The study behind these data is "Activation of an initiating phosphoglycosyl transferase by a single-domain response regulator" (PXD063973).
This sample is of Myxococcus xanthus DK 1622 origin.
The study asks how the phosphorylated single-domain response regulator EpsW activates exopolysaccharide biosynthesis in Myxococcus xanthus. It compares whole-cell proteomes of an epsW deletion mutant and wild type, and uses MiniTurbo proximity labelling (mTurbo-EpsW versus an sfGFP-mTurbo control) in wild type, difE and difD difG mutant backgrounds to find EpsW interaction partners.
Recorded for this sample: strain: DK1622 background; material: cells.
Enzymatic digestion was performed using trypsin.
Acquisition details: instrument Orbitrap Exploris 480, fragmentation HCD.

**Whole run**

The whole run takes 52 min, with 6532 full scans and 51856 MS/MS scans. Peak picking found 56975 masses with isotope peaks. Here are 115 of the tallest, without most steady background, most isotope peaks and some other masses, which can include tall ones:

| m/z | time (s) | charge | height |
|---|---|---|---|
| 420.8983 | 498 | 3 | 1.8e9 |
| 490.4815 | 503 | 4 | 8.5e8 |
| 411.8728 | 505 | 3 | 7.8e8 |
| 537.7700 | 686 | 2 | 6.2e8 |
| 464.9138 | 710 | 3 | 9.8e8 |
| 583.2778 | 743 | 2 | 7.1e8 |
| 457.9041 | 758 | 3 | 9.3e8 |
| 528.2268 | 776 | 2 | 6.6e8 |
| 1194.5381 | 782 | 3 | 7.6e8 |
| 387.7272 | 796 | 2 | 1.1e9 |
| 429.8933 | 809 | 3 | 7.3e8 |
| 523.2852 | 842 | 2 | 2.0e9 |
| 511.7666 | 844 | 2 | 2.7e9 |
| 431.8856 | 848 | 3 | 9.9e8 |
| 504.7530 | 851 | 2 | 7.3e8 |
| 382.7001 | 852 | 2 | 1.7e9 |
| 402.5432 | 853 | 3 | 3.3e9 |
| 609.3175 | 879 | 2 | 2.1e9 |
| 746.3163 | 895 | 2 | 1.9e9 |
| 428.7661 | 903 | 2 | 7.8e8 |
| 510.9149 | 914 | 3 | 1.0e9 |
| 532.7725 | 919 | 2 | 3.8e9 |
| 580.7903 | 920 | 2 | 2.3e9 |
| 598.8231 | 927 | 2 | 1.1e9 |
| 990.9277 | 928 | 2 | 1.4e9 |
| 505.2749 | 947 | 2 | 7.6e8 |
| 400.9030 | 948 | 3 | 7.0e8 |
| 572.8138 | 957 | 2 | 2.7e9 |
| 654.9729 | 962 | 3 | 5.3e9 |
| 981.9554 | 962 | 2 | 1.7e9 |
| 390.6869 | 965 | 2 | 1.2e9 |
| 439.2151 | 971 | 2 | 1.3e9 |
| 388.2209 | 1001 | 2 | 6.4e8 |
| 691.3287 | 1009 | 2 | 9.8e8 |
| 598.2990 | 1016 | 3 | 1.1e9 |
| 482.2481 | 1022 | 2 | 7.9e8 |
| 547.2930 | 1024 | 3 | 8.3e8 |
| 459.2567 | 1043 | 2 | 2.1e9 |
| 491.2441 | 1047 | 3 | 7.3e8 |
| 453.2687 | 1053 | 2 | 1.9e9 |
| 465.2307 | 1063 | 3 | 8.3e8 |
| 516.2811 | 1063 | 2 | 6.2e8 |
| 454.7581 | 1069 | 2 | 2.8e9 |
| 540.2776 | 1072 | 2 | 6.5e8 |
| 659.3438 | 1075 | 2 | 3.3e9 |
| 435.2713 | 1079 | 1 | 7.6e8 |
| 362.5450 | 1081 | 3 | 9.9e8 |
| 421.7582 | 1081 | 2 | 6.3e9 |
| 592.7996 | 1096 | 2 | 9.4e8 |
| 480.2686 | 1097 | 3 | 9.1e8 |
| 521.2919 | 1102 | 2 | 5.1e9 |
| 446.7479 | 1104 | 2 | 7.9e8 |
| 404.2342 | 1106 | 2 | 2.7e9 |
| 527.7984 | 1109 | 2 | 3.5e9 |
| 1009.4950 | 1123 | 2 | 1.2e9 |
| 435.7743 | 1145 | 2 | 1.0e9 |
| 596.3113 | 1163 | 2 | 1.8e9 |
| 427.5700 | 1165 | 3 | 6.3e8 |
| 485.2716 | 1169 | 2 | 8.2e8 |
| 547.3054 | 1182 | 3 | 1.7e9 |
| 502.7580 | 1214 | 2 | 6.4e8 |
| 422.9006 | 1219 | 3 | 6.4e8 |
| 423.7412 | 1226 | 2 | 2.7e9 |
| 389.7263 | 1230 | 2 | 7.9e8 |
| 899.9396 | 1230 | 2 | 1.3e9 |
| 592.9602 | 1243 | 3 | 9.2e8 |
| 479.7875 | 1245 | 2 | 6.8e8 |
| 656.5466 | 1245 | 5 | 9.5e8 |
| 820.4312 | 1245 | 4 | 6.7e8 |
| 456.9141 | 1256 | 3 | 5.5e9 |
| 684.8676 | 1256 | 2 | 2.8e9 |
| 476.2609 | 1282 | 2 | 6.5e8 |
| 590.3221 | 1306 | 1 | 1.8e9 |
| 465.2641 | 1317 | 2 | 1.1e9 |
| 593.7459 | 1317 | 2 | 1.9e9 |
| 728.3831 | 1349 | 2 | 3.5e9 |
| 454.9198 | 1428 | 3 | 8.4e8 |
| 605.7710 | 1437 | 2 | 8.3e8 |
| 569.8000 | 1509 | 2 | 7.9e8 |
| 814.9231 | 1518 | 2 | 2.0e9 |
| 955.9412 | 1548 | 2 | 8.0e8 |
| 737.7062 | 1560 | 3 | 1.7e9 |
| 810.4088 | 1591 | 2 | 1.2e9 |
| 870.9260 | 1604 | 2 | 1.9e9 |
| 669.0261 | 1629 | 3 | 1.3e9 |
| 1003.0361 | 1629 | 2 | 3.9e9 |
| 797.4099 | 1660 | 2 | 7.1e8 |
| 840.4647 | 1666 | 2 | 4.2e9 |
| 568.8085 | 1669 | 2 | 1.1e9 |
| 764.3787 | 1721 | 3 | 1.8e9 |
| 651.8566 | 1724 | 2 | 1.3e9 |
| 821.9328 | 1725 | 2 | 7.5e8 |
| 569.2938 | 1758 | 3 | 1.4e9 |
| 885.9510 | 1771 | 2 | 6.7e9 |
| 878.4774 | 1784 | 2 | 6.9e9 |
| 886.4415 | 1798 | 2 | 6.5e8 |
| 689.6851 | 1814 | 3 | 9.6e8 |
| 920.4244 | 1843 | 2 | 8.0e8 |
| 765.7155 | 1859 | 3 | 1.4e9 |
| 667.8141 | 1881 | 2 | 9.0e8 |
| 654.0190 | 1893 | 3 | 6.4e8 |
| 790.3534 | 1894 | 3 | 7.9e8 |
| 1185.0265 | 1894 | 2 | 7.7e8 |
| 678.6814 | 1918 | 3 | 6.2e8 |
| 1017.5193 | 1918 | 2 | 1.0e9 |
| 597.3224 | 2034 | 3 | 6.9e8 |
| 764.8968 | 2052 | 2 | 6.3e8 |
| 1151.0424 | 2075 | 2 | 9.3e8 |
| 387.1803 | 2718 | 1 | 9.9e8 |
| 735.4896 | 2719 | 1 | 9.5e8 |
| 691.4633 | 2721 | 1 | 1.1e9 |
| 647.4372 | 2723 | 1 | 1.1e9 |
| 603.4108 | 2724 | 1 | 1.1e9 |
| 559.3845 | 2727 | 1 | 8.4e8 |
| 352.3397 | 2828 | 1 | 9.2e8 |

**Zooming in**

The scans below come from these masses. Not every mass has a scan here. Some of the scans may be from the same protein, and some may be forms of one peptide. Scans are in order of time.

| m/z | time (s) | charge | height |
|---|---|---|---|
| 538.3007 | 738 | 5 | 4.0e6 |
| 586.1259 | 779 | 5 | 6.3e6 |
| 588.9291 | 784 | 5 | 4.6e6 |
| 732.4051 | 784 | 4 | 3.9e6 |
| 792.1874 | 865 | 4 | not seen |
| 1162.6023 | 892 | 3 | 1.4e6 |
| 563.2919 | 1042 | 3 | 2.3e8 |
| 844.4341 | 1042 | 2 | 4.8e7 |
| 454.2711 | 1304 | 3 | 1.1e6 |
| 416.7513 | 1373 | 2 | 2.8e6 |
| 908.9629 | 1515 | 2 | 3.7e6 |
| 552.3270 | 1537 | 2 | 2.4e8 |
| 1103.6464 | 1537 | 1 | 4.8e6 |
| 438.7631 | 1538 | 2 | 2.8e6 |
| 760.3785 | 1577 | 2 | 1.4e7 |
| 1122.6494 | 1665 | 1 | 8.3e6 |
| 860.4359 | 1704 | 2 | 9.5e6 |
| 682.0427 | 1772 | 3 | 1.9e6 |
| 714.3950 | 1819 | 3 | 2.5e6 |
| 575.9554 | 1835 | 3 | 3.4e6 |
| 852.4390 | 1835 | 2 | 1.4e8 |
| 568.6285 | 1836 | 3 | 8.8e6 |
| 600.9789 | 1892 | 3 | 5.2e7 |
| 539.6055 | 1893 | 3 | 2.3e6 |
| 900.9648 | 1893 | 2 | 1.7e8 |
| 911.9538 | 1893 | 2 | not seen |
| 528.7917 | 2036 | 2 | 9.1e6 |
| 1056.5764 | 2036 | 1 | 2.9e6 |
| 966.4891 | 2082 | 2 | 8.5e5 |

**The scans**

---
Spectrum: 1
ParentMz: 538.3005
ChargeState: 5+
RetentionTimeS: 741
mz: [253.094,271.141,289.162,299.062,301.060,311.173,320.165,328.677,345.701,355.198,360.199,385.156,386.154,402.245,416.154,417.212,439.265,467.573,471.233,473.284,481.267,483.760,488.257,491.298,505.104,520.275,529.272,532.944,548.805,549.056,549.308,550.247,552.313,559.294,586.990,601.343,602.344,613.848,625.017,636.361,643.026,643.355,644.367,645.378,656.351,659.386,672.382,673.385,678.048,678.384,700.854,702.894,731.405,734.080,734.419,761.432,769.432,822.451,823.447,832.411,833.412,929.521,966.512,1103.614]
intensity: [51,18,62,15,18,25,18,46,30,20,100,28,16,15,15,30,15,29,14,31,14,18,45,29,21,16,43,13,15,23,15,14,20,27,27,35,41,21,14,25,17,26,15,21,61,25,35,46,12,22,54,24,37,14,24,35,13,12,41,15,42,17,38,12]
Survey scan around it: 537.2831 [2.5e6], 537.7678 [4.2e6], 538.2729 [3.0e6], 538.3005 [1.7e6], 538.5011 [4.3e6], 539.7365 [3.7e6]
Proposed sequence: AAQPKPPAPAPEKPAAAKPAAAPAQAGGR
Chance of being right: 90%
Identified fragments: b3 = 271.141 | y3 = 289.162 | internal PAAA = 311.173 | y7-NH3++ = 320.165 | y7++ = 328.677 | b7++ = 345.701 | internal PEK = 355.198 | y4 = 360.199 | internal PAAAK = 439.265 | y5-NH3 = 471.233 | y11++ = 483.760 | y5 = 488.257 | internal PKPPA = 491.298 | y6 = 559.294 | y19+++ = 586.990 | y21+++ = 643.026 | y21+++ iso1 = 643.355 | y7 = 656.351 | b7-H2O = 672.382 | b22+++ = 678.048 | b22+++ iso1 = 678.384 | y16++ = 702.894 | y24+++ = 731.405 | b24+++ = 734.080 | b24+++ iso1 = 734.419 | b8 = 761.432 | y18-H2O++ = 822.451 | b10 = 929.521 | y11 = 966.512

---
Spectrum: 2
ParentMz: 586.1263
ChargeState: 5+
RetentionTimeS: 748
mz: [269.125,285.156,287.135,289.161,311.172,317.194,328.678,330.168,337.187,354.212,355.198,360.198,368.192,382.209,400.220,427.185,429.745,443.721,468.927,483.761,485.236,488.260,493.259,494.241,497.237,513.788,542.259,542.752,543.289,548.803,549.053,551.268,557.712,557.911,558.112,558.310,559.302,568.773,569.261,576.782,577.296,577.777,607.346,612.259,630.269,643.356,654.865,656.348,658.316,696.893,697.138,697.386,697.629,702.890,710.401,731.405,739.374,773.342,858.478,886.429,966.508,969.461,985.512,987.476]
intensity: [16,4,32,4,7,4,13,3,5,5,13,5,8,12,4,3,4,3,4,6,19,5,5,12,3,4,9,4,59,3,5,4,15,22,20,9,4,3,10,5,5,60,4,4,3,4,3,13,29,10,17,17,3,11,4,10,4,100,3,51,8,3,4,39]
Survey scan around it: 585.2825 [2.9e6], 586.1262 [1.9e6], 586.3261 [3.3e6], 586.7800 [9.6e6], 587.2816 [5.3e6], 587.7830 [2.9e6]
Compared with scan 1, this peptide measures about 239.13 Da heavier. Recurring here: that scan's y5, y6, y7, y7++, y11, y11++, y16++ and y24+++.
Proposed sequence: AAPAAQPKPPAPAPEKPAAAKPAAAPAQAGGR
Chance of being right: 90%
Identified fragments: y3 = 289.161 | b4 = 311.172 | y7++ = 328.678 | a5 = 354.212 | y4 = 360.198 | b5 = 382.209 | y16+++ = 468.927 | y11++ = 483.761 | y5 = 488.260 | y30^5 = 557.712 | y30^5 iso1 = 557.911 | y30^5 iso2 = 558.112 | y30^5 iso3 = 558.310 | y6 = 559.302 | y7 = 656.348 | y16++ = 702.890 | b23+++ = 710.401 | y24+++ = 731.405 | y11 = 966.508

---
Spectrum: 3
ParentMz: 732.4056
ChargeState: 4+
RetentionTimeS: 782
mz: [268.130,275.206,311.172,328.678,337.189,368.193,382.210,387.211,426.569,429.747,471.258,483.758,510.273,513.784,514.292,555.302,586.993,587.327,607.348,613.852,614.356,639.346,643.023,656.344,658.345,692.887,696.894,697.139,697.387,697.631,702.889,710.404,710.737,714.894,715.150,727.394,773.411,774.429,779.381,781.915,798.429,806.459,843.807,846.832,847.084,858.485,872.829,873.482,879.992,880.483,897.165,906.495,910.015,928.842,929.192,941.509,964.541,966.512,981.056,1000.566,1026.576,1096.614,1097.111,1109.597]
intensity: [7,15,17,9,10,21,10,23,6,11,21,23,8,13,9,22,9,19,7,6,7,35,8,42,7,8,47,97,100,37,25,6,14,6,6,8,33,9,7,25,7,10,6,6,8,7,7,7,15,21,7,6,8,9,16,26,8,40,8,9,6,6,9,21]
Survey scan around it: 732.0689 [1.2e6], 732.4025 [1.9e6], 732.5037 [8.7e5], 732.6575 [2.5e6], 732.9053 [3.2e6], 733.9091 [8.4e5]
The same neutral mass as scan 2, in a different charge state. Shared peaks include that scan's b4, b5, b23+++, y7, y7++, y11, y11++ and y16++.
Proposed sequence: AAPAAQPKPPAPAPEKPAAAKPAAAPAQAGGR
Chance of being right: 90%
Identified fragments: b4 = 311.172 | y7++ = 328.678 | internal PAPA = 337.189 | internal PAAQ = 368.193 | b5 = 382.210 | y11++ = 483.758 | b6 = 510.273 | y19+++ = 586.993 | y21+++ = 643.023 | y7 = 656.344 | y30++++ = 696.894 | y30++++ iso1 = 697.139 | y30++++ iso2 = 697.387 | y30++++ iso3 = 697.631 | y16++ = 702.889 | b23+++ = 710.404 | b23+++ iso1 = 710.737 | y8 = 727.394 | y9 = 798.429 | y26+++ = 806.459 | y28+++ = 872.829 | y19++ = 879.992 | y20-H2O++ = 906.495 | y30+++ = 928.842 | y11 = 966.512 | b21++ = 981.056 | b11 = 1000.566 | y24++ = 1096.614 | y24++ iso1 = 1097.111

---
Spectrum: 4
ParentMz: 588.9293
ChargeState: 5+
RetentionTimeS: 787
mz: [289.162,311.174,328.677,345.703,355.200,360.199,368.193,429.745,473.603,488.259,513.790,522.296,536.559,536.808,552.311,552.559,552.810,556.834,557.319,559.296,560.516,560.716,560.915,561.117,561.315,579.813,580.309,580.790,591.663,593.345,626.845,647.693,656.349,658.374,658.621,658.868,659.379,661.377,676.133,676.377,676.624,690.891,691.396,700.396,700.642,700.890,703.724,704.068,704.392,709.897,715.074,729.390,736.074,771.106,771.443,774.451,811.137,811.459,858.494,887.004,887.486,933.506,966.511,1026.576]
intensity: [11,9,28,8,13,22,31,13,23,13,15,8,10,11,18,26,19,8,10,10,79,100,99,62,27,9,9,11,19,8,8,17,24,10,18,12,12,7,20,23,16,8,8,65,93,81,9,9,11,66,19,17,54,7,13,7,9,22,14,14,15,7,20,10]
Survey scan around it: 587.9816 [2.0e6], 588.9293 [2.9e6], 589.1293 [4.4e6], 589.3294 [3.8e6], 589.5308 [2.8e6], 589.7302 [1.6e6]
Proposed sequence: PAAQPKPPAPAPEKPAAAKPAAAPAQAGGRR
Chance of being right: 70%
Alternative assignments: something unlisted [30%]
Identified fragments: b7++ = 345.703 | b4 = 368.193 | b9++ = 429.745 | b11++ = 513.790 | b6 = 593.345 | b13++ = 626.845 | y14++ = 661.377 | b14++ = 690.891 | b14++ iso1 = 691.396 | b9 = 858.494 | b11 = 1026.576

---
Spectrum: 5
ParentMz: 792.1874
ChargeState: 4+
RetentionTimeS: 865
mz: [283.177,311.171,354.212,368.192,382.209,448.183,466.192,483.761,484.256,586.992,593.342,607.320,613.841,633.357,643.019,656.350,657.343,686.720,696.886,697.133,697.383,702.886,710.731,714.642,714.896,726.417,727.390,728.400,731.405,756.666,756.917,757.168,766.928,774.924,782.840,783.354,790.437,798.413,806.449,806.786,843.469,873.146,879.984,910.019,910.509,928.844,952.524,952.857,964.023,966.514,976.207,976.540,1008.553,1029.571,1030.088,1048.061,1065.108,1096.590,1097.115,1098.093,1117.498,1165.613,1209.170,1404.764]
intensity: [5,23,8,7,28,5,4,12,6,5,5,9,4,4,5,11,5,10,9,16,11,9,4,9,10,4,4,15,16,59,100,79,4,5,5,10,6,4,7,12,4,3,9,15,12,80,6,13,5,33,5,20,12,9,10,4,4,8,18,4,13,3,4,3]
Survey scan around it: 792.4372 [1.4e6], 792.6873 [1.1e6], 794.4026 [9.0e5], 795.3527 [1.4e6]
Relative to scan 2, this peptide measures about 239.13 Da heavier. Shared peaks include scan 2's b4, b5, y7, y11, y11++, y16++ and y24+++. Moved by the same mass: that scan's y5 to 727.390 (y8 here), y6 to 798.413 (y9 here).
Proposed sequence: AAPAAPAAQPKPPAPAPEKPAAAKPAAAPAQAGGR
Chance of being right: 90%
Identified fragments: a4 = 283.177 | b4 = 311.171 | a5 = 354.212 | internal PAAQ = 368.192 | b5 = 382.209 | y11++ = 483.761 | y19+++ = 586.992 | internal PAAQPK = 593.342 | y21+++ = 643.019 | y7 = 656.350 | y16++ = 702.886 | y8 = 727.390 | y24+++ = 731.405 | y33++++ = 756.666 | y33++++ iso1 = 756.917 | y33++++ iso2 = 757.168 | y17++ = 766.928 | y9 = 798.413 | y26+++ = 806.449 | y26+++ iso1 = 806.786 | y19++ = 879.984 | y30+++ = 928.844 | y31+++ = 952.524 | y31+++ iso1 = 952.857 | y21++ = 964.023 | y11 = 966.514 | y32+++ = 976.207 | y33+++ = 1008.553 | y23++ = 1048.061 | y24++ = 1096.590 | y26++ = 1209.170 | y16 = 1404.764

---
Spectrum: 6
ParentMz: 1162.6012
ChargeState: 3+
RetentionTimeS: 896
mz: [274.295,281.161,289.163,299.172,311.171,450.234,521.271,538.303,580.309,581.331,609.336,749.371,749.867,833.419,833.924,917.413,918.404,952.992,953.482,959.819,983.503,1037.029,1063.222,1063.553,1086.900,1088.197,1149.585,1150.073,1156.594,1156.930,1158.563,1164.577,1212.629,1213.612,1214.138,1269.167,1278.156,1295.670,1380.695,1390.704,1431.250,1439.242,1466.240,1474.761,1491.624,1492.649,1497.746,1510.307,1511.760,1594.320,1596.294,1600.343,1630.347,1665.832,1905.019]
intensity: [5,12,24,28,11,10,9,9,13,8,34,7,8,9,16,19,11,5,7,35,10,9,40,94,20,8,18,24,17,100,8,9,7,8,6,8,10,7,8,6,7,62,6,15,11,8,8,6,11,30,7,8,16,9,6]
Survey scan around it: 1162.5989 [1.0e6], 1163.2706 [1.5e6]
Proposed sequence: QVAPAAAPPEQKPQPAPAAPAPQAAAK(me)PASSGGGDNR
Chance of being right: 35%
Alternative assignments: something unlisted [65%]
Identified fragments: b3-H2O = 281.161 | y2 = 289.163 | b3 = 299.172 | internal APAA = 311.171 | b5-NH3 = 450.234 | b6-NH3 = 521.271 | b6 = 538.303 | internal PPEQK = 580.309 | b7 = 609.336 | y16++ = 749.371 | y16++ iso1 = 749.867 | y18++ = 833.419 | y18++ iso1 = 833.924 | y10 = 917.413 | y21++ = 952.992 | y23++ = 1037.029 | y34+++ = 1063.222 | y34+++ iso1 = 1063.553 | y35+++ = 1086.900 | y25++ = 1149.585 | precursor-H2O+++ = 1156.594 | precursor-NH3+++ = 1156.930 | y26++ = 1213.612 | b26++ = 1214.138 | y27-NH3++ = 1269.167 | y29++ = 1390.704 | y30++ = 1439.242 | y31-NH3++ = 1466.240 | y31++ = 1474.761 | y16 = 1497.746 | y34++ = 1594.320 | y18 = 1665.832

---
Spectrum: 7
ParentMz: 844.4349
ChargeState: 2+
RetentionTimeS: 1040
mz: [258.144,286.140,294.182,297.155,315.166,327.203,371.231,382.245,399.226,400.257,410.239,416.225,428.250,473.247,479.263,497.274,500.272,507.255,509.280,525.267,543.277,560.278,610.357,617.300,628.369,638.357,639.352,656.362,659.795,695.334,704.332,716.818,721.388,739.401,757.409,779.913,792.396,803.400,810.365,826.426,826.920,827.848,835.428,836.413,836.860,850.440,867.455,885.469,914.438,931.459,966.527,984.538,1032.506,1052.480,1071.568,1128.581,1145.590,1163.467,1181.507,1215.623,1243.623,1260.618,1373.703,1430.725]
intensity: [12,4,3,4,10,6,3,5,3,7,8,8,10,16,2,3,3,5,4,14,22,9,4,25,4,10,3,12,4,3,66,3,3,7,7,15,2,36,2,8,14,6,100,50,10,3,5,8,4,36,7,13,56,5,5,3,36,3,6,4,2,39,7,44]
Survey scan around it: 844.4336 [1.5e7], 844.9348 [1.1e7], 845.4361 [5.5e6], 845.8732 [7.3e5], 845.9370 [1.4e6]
Proposed sequence: EKGLDLTQVSGSGPSGR
Chance of being right: 99%
Identified fragments: b2 = 258.144 | internal GLD = 286.140 | b3-H2O = 297.155 | b3 = 315.166 | internal GLDL = 399.226 | a4 = 400.257 | b4-H2O = 410.239 | y4 = 416.225 | b4 = 428.250 | y5 = 473.247 | b5-H2O = 525.267 | b5 = 543.277 | y6 = 560.278 | y7 = 617.300 | a6 = 628.369 | b6-H2O = 638.357 | b6 = 656.362 | y8 = 704.332 | b7-H2O = 739.401 | b7 = 757.409 | y16++ = 779.913 | y9 = 803.400 | precursor-H2O++ = 835.428 | b8-H2O = 867.455 | b8 = 885.469 | y10-NH3 = 914.438 | y10 = 931.459 | b9-H2O = 966.527 | b9 = 984.538 | y11 = 1032.506 | b10 = 1071.568 | b11 = 1128.581 | y12 = 1145.590 | b12 = 1215.623 | y13 = 1260.618 | y14 = 1373.703 | y15 = 1430.725

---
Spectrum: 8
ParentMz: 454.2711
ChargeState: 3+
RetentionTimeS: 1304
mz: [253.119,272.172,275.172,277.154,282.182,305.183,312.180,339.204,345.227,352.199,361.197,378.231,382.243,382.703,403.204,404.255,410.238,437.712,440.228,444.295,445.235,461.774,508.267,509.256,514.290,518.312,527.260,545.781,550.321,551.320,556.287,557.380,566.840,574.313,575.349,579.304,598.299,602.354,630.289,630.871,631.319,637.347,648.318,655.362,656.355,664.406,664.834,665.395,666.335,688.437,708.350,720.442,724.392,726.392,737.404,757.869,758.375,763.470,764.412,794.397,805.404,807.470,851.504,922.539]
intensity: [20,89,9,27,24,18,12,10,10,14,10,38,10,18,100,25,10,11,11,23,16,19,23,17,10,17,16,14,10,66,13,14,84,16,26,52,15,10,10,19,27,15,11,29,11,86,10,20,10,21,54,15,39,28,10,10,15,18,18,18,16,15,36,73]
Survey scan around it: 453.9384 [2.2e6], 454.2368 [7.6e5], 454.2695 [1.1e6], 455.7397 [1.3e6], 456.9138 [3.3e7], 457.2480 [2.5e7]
Proposed sequence: VGAPIAYLTAKGAK with an M+1 precursor
Chance of being right: 99%
Identified fragments: y3 = 275.172 | internal API = 282.182 | internal GAPI = 339.204 | y11+++ = 378.231 | y9++ = 461.774 | y10++ = 518.312 | y11++ = 566.840 | y6 = 575.349 | y12++ = 602.354 | y13++ = 630.871 | y7 = 688.437 | y8 = 851.504 | y9 = 922.539

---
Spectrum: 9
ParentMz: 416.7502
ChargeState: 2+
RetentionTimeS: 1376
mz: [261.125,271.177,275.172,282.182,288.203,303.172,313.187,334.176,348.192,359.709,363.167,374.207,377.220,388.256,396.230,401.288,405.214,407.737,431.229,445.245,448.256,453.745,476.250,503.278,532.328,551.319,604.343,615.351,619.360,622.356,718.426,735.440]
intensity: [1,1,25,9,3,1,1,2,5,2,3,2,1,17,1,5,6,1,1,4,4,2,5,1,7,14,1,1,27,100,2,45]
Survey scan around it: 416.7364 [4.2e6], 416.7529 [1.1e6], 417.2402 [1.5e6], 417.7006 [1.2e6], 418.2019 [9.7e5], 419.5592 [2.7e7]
Proposed sequence: PIAYIGAK
Chance of being right: 99%
Identified fragments: y3 = 275.172 | b3 = 282.182 | y6-NH3++ = 303.172 | internal YIG = 334.176 | internal IAY = 348.192 | y7-NH3++ = 359.709 | y4 = 388.256 | internal AYIG = 405.214 | b4 = 445.245 | y5 = 551.319 | b6 = 615.351 | y6 = 622.356 | y7 = 735.440

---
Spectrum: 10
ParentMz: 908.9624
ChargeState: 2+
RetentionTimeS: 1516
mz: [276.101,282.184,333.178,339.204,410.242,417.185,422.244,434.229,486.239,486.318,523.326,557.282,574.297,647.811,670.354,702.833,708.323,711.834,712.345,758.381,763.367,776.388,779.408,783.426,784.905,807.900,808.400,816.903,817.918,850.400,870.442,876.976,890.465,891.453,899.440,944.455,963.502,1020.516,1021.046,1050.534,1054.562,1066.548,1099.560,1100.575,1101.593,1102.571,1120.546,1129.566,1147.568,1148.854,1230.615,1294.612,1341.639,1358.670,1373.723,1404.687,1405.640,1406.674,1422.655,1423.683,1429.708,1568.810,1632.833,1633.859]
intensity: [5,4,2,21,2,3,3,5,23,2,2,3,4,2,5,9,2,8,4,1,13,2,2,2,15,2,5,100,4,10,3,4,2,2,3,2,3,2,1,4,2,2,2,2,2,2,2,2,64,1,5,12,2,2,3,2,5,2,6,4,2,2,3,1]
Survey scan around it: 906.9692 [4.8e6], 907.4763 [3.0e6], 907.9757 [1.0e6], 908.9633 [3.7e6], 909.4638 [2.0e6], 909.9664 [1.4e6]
Proposed sequence: AIPIQM(ox)PSLSPTMTEGK
Chance of being right: 99%
Identified fragments: internal QM(ox) = 276.101 | b3 = 282.184 | y3 = 333.178 | internal PIQ = 339.204 | y8-NH3++ = 417.185 | y4 = 434.229 | internal PIQM(ox) = 486.239 | b5 = 523.326 | y11++ = 574.297 | y12++ = 647.811 | b6 = 670.354 | y13-H2O++ = 702.833 | y13++ = 711.834 | y7 = 763.367 | y15-CH4SO++ = 784.905 | y15-H2O++ = 807.900 | y15-NH3++ = 808.400 | y15++ = 816.903 | y8 = 850.400 | y10 = 1050.534 | b10 = 1054.562 | y11-H2O = 1129.566 | y11 = 1147.568 | y12 = 1294.612 | y13-CH4SO = 1358.670 | y13-NH3 = 1405.640 | y13 = 1422.655 | y15-CH4SO = 1568.810

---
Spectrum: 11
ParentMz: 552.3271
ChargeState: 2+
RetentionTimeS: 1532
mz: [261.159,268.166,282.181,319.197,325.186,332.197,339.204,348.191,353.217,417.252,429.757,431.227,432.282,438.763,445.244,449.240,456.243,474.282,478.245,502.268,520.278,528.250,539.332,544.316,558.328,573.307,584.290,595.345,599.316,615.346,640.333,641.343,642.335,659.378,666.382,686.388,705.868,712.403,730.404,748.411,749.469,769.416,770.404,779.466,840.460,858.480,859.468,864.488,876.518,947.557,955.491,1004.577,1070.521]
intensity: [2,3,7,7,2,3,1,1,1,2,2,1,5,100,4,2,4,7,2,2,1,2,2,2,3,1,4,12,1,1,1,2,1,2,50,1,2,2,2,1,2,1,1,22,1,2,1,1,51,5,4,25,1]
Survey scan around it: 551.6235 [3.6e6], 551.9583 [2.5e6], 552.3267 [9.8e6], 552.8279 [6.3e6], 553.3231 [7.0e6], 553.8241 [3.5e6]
Proposed sequence: VGAPIAYLTAK
Chance of being right: 99%
Identified fragments: internal API = 282.181 | y3 = 319.197 | b4 = 325.186 | internal GAPI = 339.204 | internal IAY = 348.191 | internal APIA = 353.217 | y8-H2O++ = 429.757 | y4 = 432.282 | y8++ = 438.763 | internal PIAY = 445.244 | internal AYLT = 449.240 | y9++ = 474.282 | internal PIAYL = 558.328 | y5 = 595.345 | internal PIAYLT = 659.378 | y6 = 666.382 | y7 = 779.466 | y8 = 876.518 | y9 = 947.557 | y10 = 1004.577

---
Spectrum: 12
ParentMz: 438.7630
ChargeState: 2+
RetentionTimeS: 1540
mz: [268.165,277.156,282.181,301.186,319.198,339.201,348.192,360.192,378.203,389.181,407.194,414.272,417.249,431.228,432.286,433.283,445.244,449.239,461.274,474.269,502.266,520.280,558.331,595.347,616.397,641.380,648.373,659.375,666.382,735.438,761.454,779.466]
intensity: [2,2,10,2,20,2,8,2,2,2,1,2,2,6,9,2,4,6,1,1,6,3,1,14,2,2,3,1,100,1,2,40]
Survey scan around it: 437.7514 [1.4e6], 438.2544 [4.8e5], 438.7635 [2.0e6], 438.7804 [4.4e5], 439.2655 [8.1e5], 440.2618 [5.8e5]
Relative to scan 11, the neutral mass is about 227.13 Da lighter. The two peak together, so the shorter may have broken off the longer in the ion source. Shared peaks include scan 11's y3, y4, y5, y6 and y7.
Proposed sequence: PIAYLTAK
Chance of being right: 99%
Identified fragments: internal YL = 277.156 | b3 = 282.181 | y3-H2O = 301.186 | y3 = 319.198 | internal IAY = 348.192 | internal YLT-H2O = 360.192 | internal YLT = 378.203 | y4-H2O = 414.272 | a4 = 417.249 | y4 = 432.286 | b4 = 445.244 | internal AYLT = 449.239 | internal IAYL = 461.274 | b5 = 558.331 | y5 = 595.347 | y6-H2O = 648.373 | b6 = 659.375 | y6 = 666.382 | y7-H2O = 761.454 | y7 = 779.466

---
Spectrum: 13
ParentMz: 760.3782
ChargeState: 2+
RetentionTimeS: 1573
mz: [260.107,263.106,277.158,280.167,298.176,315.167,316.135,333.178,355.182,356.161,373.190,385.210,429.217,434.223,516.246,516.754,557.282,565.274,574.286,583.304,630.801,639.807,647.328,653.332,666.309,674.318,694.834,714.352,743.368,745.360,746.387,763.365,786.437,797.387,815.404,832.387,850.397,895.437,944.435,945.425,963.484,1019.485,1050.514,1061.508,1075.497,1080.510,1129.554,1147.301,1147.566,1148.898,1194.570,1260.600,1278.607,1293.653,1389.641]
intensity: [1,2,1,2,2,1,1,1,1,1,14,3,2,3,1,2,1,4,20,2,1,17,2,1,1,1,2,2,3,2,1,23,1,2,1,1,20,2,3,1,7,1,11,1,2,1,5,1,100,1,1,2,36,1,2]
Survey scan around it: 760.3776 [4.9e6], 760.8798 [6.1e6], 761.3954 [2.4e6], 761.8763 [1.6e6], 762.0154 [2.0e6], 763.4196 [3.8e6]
Relative to scan 10, this peptide measures about 297.17 Da lighter. Recurring here: that scan's y3, y4, y7, y8, y10, y11 and y11++. Moved by the same mass: scan 10's b6 to 373.190 (b3 here).
Proposed sequence: IQMPSLSPTMTEGK
Chance of being right: 99%
Identified fragments: internal QM = 260.107 | internal PSL-H2O = 280.167 | internal PSL = 298.176 | y3-H2O = 315.167 | internal MPS = 316.135 | y3 = 333.178 | b3-H2O = 355.182 | b3-NH3 = 356.161 | b3 = 373.190 | internal PSLS = 385.210 | internal MPSL = 429.217 | y4 = 434.223 | y10-H2O++ = 516.754 | y11++ = 574.286 | internal PSLSPT = 583.304 | y12-H2O++ = 630.801 | y12++ = 639.807 | b6-NH3 = 653.332 | y6 = 666.309 | y13-H2O++ = 694.834 | y7-H2O = 745.360 | y7 = 763.365 | y8-H2O = 832.387 | y8 = 850.397 | y9 = 963.484 | y10 = 1050.514 | y11-H2O = 1129.554 | y11 = 1147.566 | y12-H2O = 1260.600 | y12 = 1278.607 | y13-NH3 = 1389.641

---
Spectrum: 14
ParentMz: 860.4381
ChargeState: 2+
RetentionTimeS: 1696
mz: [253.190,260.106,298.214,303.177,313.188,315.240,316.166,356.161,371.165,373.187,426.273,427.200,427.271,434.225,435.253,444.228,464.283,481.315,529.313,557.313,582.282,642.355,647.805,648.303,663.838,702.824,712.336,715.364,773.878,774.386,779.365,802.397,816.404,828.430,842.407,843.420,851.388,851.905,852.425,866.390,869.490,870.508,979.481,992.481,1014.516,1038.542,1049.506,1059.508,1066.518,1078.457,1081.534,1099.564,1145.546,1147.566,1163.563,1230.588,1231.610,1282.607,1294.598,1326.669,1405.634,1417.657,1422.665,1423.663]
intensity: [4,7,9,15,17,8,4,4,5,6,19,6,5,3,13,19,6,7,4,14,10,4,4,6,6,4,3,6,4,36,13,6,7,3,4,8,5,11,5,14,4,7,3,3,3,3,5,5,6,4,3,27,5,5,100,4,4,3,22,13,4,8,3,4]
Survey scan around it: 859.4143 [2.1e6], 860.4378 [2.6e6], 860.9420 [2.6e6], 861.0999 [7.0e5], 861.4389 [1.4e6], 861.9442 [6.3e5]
Proposed sequence: IAIQMPSLSPTM(ox)TEGK
Chance of being right: 99%
Identified fragments: internal QM = 260.106 | b3 = 298.214 | internal AIQ = 313.188 | b4 = 426.273 | y4 = 434.225 | internal AIQM = 444.228 | b5 = 557.313 | y11++ = 582.282 | y12++ = 647.805 | y12++ iso1 = 648.303 | y13-H2O++ = 702.824 | y7-CH4SO = 715.364 | y7 = 779.365 | y8-CH4SO = 802.397 | y8 = 866.390 | y9 = 979.481 | y10 = 1066.518 | y11-CH4SO = 1099.564 | y11-H2O = 1145.546 | y11 = 1163.563 | y12 = 1294.598 | y13-NH3 = 1405.634 | y13 = 1422.665 | y13 iso1 = 1423.663

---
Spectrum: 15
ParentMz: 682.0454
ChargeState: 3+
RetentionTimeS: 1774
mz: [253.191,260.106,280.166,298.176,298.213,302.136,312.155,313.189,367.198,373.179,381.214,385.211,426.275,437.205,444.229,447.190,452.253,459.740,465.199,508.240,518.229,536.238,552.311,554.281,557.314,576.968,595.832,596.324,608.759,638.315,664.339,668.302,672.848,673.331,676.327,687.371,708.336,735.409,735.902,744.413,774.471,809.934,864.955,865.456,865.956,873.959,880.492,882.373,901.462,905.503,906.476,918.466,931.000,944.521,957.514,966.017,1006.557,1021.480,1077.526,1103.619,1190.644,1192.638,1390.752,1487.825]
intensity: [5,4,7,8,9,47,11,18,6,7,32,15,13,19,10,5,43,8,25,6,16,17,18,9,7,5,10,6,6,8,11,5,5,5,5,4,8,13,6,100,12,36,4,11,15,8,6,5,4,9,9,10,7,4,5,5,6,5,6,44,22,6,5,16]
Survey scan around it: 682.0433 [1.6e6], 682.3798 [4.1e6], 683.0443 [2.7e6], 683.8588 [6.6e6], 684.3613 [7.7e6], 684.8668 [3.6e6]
Relative to scan 14, the neutral mass is about 324.25 Da heavier. Shared peaks include that scan's b3, b4 and b5. Moved by the same mass, divided by the ion's charge: scan 14's y7 to 1103.619 (y10 here), y8 to 1190.644 (y11 here), y10 to 1390.752 (y13 here), y11 to 1487.825 (y14 here), y11++ to 744.413 (y14++ here).
Proposed sequence: IAIQMPSLSPTMTEGKIVK
Chance of being right: 99%
Identified fragments: internal QM = 260.106 | internal PSL-H2O = 280.166 | internal PSL = 298.176 | b3 = 298.213 | internal AIQ = 313.189 | internal PSLS = 385.211 | b4 = 426.275 | internal AIQM = 444.229 | y10++ = 552.311 | b5 = 557.314 | y11++ = 595.832 | y13-NH3++ = 687.371 | y14-H2O++ = 735.409 | y14-NH3++ = 735.902 | y14++ = 744.413 | y7 = 774.471 | y15++ = 809.934 | y16-H2O++ = 864.955 | y16-NH3++ = 865.456 | y16-NH3++ iso1 = 865.956 | y16++ = 873.959 | y8 = 905.503 | y18-NH3++ = 957.514 | y18++ = 966.017 | y9 = 1006.557 | y10 = 1103.619 | y11 = 1190.644 | y13 = 1390.752 | y14 = 1487.825

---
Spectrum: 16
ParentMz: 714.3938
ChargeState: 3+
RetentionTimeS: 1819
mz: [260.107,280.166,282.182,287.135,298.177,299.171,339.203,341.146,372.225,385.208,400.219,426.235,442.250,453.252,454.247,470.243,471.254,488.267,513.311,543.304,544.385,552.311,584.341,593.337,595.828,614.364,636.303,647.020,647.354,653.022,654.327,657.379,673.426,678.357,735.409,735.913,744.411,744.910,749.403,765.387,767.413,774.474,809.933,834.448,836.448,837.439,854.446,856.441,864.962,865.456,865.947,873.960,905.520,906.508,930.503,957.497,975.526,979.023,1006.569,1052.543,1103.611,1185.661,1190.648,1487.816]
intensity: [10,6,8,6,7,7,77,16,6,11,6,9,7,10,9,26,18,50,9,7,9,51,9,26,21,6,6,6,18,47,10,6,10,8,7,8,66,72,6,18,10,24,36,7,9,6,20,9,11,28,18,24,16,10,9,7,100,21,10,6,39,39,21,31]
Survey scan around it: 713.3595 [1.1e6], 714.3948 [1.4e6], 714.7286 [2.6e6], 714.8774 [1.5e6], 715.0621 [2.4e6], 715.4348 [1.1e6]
Compared with scan 10, the neutral mass is about 324.25 Da heavier. Recurring here: that scan's b3. Shifted by that mass, divided by the ion's charge: that scan's y12++ to 809.933 (y15++ here), y13++ to 873.960 (y16++ here), y15++ to 979.023 (y18++ here).
Proposed sequence: AIPIQMPSLSPTMTEGKIVK
Chance of being right: 99%
Identified fragments: internal PSL-H2O = 280.166 | b3 = 282.182 | internal PSL = 298.177 | internal PIQ = 339.203 | internal PSLS = 385.208 | internal PIQM = 470.243 | y10-H2O++ = 543.304 | y5 = 544.385 | y10++ = 552.311 | y11++ = 595.828 | y18+++ = 653.022 | internal PIQMPS = 654.327 | y6 = 673.426 | y14-H2O++ = 735.409 | y14-H2O++ iso1 = 735.913 | y14++ = 744.411 | y14++ iso1 = 744.910 | y7 = 774.474 | y15++ = 809.933 | y16-H2O++ = 864.962 | y16-NH3++ = 865.456 | y16++ = 873.960 | y8 = 905.520 | y17++ = 930.503 | y18++ = 979.023 | y9 = 1006.569 | y10 = 1103.611 | y11 = 1190.648 | y14 = 1487.816

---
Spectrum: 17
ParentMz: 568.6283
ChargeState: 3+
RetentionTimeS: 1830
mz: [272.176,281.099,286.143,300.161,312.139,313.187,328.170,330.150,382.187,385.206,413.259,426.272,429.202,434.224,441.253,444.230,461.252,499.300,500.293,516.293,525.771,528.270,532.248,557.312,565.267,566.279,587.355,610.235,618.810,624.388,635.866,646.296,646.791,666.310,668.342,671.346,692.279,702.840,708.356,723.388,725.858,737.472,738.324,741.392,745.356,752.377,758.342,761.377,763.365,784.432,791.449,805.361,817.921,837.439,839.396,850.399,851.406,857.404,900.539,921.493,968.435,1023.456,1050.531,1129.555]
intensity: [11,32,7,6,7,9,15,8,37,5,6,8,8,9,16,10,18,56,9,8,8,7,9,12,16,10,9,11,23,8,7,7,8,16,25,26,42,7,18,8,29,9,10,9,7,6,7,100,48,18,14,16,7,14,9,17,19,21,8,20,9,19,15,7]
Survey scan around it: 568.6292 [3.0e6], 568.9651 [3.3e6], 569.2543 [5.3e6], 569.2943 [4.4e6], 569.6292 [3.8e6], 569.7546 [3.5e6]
Compared with scan 14, this peptide measures about 16.00 Da lighter. The peaks in common include scan 14's b4, b5 and y4. Moved by the same mass: that scan's y7 to 763.365, y8 to 850.399.
Proposed sequence: IAIQMPSLSPTMTEGK
Chance of being right: 99%
Identified fragments: internal PTM-H2O = 312.139 | internal AIQ = 313.187 | internal PTM = 330.150 | y7++ = 382.187 | internal PSLS = 385.206 | b4 = 426.272 | y4 = 434.224 | internal AIQM = 444.230 | b5 = 557.312 | y5 = 565.267 | y6 = 666.310 | b7-H2O = 723.388 | b7 = 741.392 | y7-H2O = 745.356 | y7 = 763.365 | y8 = 850.399 | y8 iso1 = 851.406 | y11-H2O = 1129.555
Apparently also in the isolation window: WKLPVIYIC(cam)ENNR [z=3] - y4 = 532.248 | b5 = 624.388 | y5 = 692.279 | b6 = 737.472 | y6 = 805.361 | b7 = 900.539

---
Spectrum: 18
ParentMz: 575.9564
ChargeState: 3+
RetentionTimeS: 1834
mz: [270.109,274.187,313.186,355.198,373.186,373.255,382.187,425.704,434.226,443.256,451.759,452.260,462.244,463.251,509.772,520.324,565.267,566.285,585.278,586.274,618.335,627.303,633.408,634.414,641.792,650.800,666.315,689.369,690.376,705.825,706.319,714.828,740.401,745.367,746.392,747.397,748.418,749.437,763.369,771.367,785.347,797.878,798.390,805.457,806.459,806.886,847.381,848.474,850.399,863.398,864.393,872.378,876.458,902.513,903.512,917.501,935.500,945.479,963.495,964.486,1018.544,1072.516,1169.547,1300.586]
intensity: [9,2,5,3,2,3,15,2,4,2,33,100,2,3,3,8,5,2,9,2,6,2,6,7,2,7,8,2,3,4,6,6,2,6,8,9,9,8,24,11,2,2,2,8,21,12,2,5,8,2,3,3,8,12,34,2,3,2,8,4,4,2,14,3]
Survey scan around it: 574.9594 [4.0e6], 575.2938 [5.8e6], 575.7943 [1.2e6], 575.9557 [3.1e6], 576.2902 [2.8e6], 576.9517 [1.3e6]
Proposed sequence: none found

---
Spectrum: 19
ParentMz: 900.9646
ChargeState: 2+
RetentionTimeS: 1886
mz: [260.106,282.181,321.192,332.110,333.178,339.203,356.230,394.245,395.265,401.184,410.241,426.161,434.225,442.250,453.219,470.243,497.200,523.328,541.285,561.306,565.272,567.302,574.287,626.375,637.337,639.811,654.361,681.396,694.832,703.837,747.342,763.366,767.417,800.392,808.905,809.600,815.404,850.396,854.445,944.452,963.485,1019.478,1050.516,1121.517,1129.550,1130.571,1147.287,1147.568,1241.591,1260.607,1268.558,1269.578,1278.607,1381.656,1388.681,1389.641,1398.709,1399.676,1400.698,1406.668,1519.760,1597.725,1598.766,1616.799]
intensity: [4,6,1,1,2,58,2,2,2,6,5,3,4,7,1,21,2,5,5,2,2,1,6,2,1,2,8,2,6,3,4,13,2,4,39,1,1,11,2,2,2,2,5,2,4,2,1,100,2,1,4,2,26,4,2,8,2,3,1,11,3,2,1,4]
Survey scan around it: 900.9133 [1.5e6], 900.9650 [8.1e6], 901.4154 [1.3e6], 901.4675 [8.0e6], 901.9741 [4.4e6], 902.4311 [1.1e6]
Relative to scan 10, this peptide measures about 16.00 Da lighter. The peaks in common include that scan's b5, y3, y4, y7, y8, y10, y11 and y11++. Moved by the same mass, divided by the ion's charge: scan 10's b6 to 654.361, y12 to 1278.607, y12++ to 639.811, y13 to 1406.668, y13++ to 703.837.
Proposed sequence: AIPIQMPSLSPTMTEGK
Chance of being right: 99%
Identified fragments: internal QM = 260.106 | b3 = 282.181 | y3 = 333.178 | internal PIQ = 339.203 | b4 = 395.265 | y4 = 434.225 | internal PIQM = 470.243 | b5 = 523.328 | y11++ = 574.287 | b6-NH3 = 637.337 | y12++ = 639.811 | b6 = 654.361 | y13-H2O++ = 694.832 | y13++ = 703.837 | y7 = 763.366 | y15-NH3++ = 800.392 | y15++ = 808.905 | y8 = 850.396 | y9 = 963.485 | y10 = 1050.516 | y11-H2O = 1129.550 | y11 = 1147.568 | y12-H2O = 1260.607 | y12 = 1278.607 | y13-NH3 = 1389.641 | y13 = 1406.668 | y14 = 1519.760 | y15 = 1616.799

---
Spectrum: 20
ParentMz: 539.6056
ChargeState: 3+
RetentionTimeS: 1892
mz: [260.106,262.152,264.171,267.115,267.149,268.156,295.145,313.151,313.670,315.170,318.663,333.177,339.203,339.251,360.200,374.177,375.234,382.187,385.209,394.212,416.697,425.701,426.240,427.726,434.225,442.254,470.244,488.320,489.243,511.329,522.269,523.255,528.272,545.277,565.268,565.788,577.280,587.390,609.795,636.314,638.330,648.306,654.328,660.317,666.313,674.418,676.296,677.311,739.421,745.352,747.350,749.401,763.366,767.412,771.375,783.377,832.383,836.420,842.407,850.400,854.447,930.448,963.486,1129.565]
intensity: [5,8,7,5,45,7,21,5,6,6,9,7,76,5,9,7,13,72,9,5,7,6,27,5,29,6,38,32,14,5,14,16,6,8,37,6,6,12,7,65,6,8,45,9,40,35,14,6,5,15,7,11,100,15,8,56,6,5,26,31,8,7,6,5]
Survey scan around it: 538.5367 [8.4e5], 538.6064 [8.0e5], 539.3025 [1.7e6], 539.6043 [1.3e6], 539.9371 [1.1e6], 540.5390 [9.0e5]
Compared with scan 13, the neutral mass is about 97.05 Da heavier. Shared peaks include that scan's y3, y4, y6, y7, y8 and y9. Moved by the same mass: scan 13's b3 to 470.244 (b4 here).
Proposed sequence: PIQMPSLSPTMTEGK
Chance of being right: 99%
Identified fragments: internal QM = 260.106 | y3-H2O = 315.170 | y3 = 333.177 | b3 = 339.203 | y7++ = 382.187 | internal PSLS = 385.209 | y8-H2O++ = 416.697 | y8++ = 425.701 | y4 = 434.225 | b4 = 470.244 | y5 = 565.268 | b6-H2O = 636.314 | y6-H2O = 648.306 | b6 = 654.328 | y6 = 666.313 | a7 = 739.421 | y7-H2O = 745.352 | b7-H2O = 749.401 | y7 = 763.366 | b7 = 767.412 | y8-H2O = 832.383 | y8 = 850.400 | b8 = 854.447 | y9 = 963.486 | y11-H2O = 1129.565

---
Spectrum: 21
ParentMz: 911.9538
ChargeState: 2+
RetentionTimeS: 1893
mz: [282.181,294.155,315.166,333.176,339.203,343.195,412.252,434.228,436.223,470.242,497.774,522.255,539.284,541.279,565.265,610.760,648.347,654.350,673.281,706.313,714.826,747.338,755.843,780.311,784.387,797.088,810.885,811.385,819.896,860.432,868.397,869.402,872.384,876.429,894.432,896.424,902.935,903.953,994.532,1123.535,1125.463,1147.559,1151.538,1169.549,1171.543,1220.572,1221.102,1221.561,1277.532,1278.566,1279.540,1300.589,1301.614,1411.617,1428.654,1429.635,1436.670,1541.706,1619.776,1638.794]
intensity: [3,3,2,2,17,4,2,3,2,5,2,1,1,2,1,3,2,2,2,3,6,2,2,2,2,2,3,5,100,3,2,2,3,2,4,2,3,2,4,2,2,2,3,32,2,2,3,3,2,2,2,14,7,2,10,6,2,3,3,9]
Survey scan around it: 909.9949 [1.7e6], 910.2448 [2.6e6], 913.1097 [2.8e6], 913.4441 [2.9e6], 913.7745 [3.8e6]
Proposed sequence: no reliable match

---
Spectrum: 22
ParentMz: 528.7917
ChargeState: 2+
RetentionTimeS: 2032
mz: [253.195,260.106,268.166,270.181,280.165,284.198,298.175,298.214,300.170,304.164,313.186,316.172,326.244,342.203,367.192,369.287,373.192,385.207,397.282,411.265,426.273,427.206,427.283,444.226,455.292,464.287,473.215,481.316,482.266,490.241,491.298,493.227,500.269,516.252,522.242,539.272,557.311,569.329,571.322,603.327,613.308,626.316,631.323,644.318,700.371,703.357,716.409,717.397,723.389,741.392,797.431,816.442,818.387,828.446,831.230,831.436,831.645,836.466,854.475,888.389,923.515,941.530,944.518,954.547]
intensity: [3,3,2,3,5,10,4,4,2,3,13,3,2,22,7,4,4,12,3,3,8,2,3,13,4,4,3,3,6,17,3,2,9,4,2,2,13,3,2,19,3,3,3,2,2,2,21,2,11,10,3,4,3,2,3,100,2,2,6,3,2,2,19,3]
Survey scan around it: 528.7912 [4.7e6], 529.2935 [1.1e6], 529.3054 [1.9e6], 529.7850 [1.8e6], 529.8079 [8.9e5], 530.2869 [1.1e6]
Against scan 17, this peptide measures about 647.29 Da lighter. Shared peaks include that scan's b4, b5 and b7.
Proposed sequence: IAIQMPSLSP
Chance of being right: 99%
Identified fragments: y3-H2O = 298.175 | b3 = 298.214 | internal AIQ = 313.186 | internal IQM = 373.192 | y4-H2O = 385.207 | b4 = 426.273 | internal AIQM = 444.226 | y5-H2O = 482.266 | y5 = 500.269 | b5 = 557.311 | y6-H2O = 613.308 | y6 = 631.323 | b7-H2O = 723.389 | b7 = 741.392 | b8-H2O = 836.466 | b8 = 854.475 | b9-H2O = 923.515 | b9 = 941.530

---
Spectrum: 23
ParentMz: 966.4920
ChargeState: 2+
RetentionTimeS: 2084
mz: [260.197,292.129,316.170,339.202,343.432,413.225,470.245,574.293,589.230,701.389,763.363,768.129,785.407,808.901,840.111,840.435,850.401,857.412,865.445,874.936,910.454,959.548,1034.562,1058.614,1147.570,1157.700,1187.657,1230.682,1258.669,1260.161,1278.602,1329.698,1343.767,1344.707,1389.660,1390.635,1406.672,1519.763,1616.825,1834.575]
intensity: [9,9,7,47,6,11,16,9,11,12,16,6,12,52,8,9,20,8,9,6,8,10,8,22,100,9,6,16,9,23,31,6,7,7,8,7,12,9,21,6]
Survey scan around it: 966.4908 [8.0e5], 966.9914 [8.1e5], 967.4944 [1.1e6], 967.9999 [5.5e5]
Against scan 19, this peptide measures about 131.05 Da heavier. The peaks in common include scan 19's y8, y11, y11++, y12, y13, y14, y15 and y15++. Moved by the same mass: that scan's b6 to 785.407 (b7 here).
Proposed sequence: MAIPIQMPSLSPTMTEGK
Chance of being right: 90%
Identified fragments: b3 = 316.170 | internal PIQ = 339.202 | b4 = 413.225 | internal PIQM = 470.245 | y11++ = 574.293 | y7 = 763.363 | b7 = 785.407 | y15++ = 808.901 | y8 = 850.401 | y16++ = 865.445 | y11 = 1147.570 | y12 = 1278.602 | y13-NH3 = 1389.660 | y13 = 1406.672 | y14 = 1519.763 | y15 = 1616.825

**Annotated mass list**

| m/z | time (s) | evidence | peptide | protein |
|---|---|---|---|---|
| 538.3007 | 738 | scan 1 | AAQPKPPAPAPEKPAAAKPAAAPAQAGGR | pdhC |
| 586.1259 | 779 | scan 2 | AAPAAQPKPPAPAPEKPAAAKPAAAPAQAGGR | pdhC |
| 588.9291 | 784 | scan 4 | PAAQPKPPAPAPEKPAAAKPAAAPAQAGGRR (uncertain) | pdhC, if the peptide is right |
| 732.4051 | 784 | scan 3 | AAPAAQPKPPAPAPEKPAAAKPAAAPAQAGGR | pdhC |
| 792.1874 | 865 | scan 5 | AAPAAPAAQPKPPAPAPEKPAAAKPAAAPAQAGGR | pdhC |
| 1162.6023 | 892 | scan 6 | QVAPAAAPPEQKPQPAPAAPAPQAAAK(me)PASSGGGDNR (only a guess) | pdhC, if the peptide is right |
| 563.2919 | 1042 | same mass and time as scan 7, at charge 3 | EKGLDLTQVSGSGPSGR | pdhC |
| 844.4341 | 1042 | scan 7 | EKGLDLTQVSGSGPSGR | pdhC |
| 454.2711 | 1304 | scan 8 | VGAPIAYLTAKGAK with an M+1 precursor | pdhC |
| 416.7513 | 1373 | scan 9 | PIAYIGAK | pdhC |
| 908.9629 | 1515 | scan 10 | AIPIQM(ox)PSLSPTMTEGK | pdhC |
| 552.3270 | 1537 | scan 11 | VGAPIAYLTAK | pdhC |
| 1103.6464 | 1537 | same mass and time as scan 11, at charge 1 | VGAPIAYLTAK | pdhC |
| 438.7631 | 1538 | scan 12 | PIAYLTAK | pdhC |
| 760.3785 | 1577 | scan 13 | IQMPSLSPTMTEGK | pdhC |
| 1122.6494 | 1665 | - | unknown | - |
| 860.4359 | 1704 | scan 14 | IAIQMPSLSPTM(ox)TEGK | pdhC |
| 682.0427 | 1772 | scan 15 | IAIQMPSLSPTMTEGKIVK | pdhC |
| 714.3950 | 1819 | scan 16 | AIPIQMPSLSPTMTEGKIVK | pdhC |
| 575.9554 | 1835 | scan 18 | unknown | - |
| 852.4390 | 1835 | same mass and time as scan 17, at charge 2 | IAIQMPSLSPTMTEGK | pdhC |
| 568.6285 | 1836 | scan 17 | IAIQMPSLSPTMTEGK | pdhC |
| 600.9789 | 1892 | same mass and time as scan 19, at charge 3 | AIPIQMPSLSPTMTEGK | pdhC |
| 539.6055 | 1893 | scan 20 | PIQMPSLSPTMTEGK | pdhC |
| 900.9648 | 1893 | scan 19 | AIPIQMPSLSPTMTEGK | pdhC |
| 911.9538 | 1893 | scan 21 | unknown | - |
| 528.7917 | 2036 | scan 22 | IAIQMPSLSP | pdhC |
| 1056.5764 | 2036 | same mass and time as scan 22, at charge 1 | IAIQMPSLSP | pdhC |
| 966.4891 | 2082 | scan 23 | MAIPIQMPSLSPTMTEGK | pdhC |

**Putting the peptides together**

- Scans 1, 2, 3, 5, 7, 8, 9, 10, 11, 12, 13, 14, 15, 16, 17, 19, 20, 22 and 23: 16 peptides of Acetyltransferase component of pyruvate dehydrogenase complex (pdhC, Q1D8Y6). These scans cover residues 1-21, 72-79, 125-143, 191-239 and 253-269 of its 527 residues. Scans 4 and 6 may belong here too.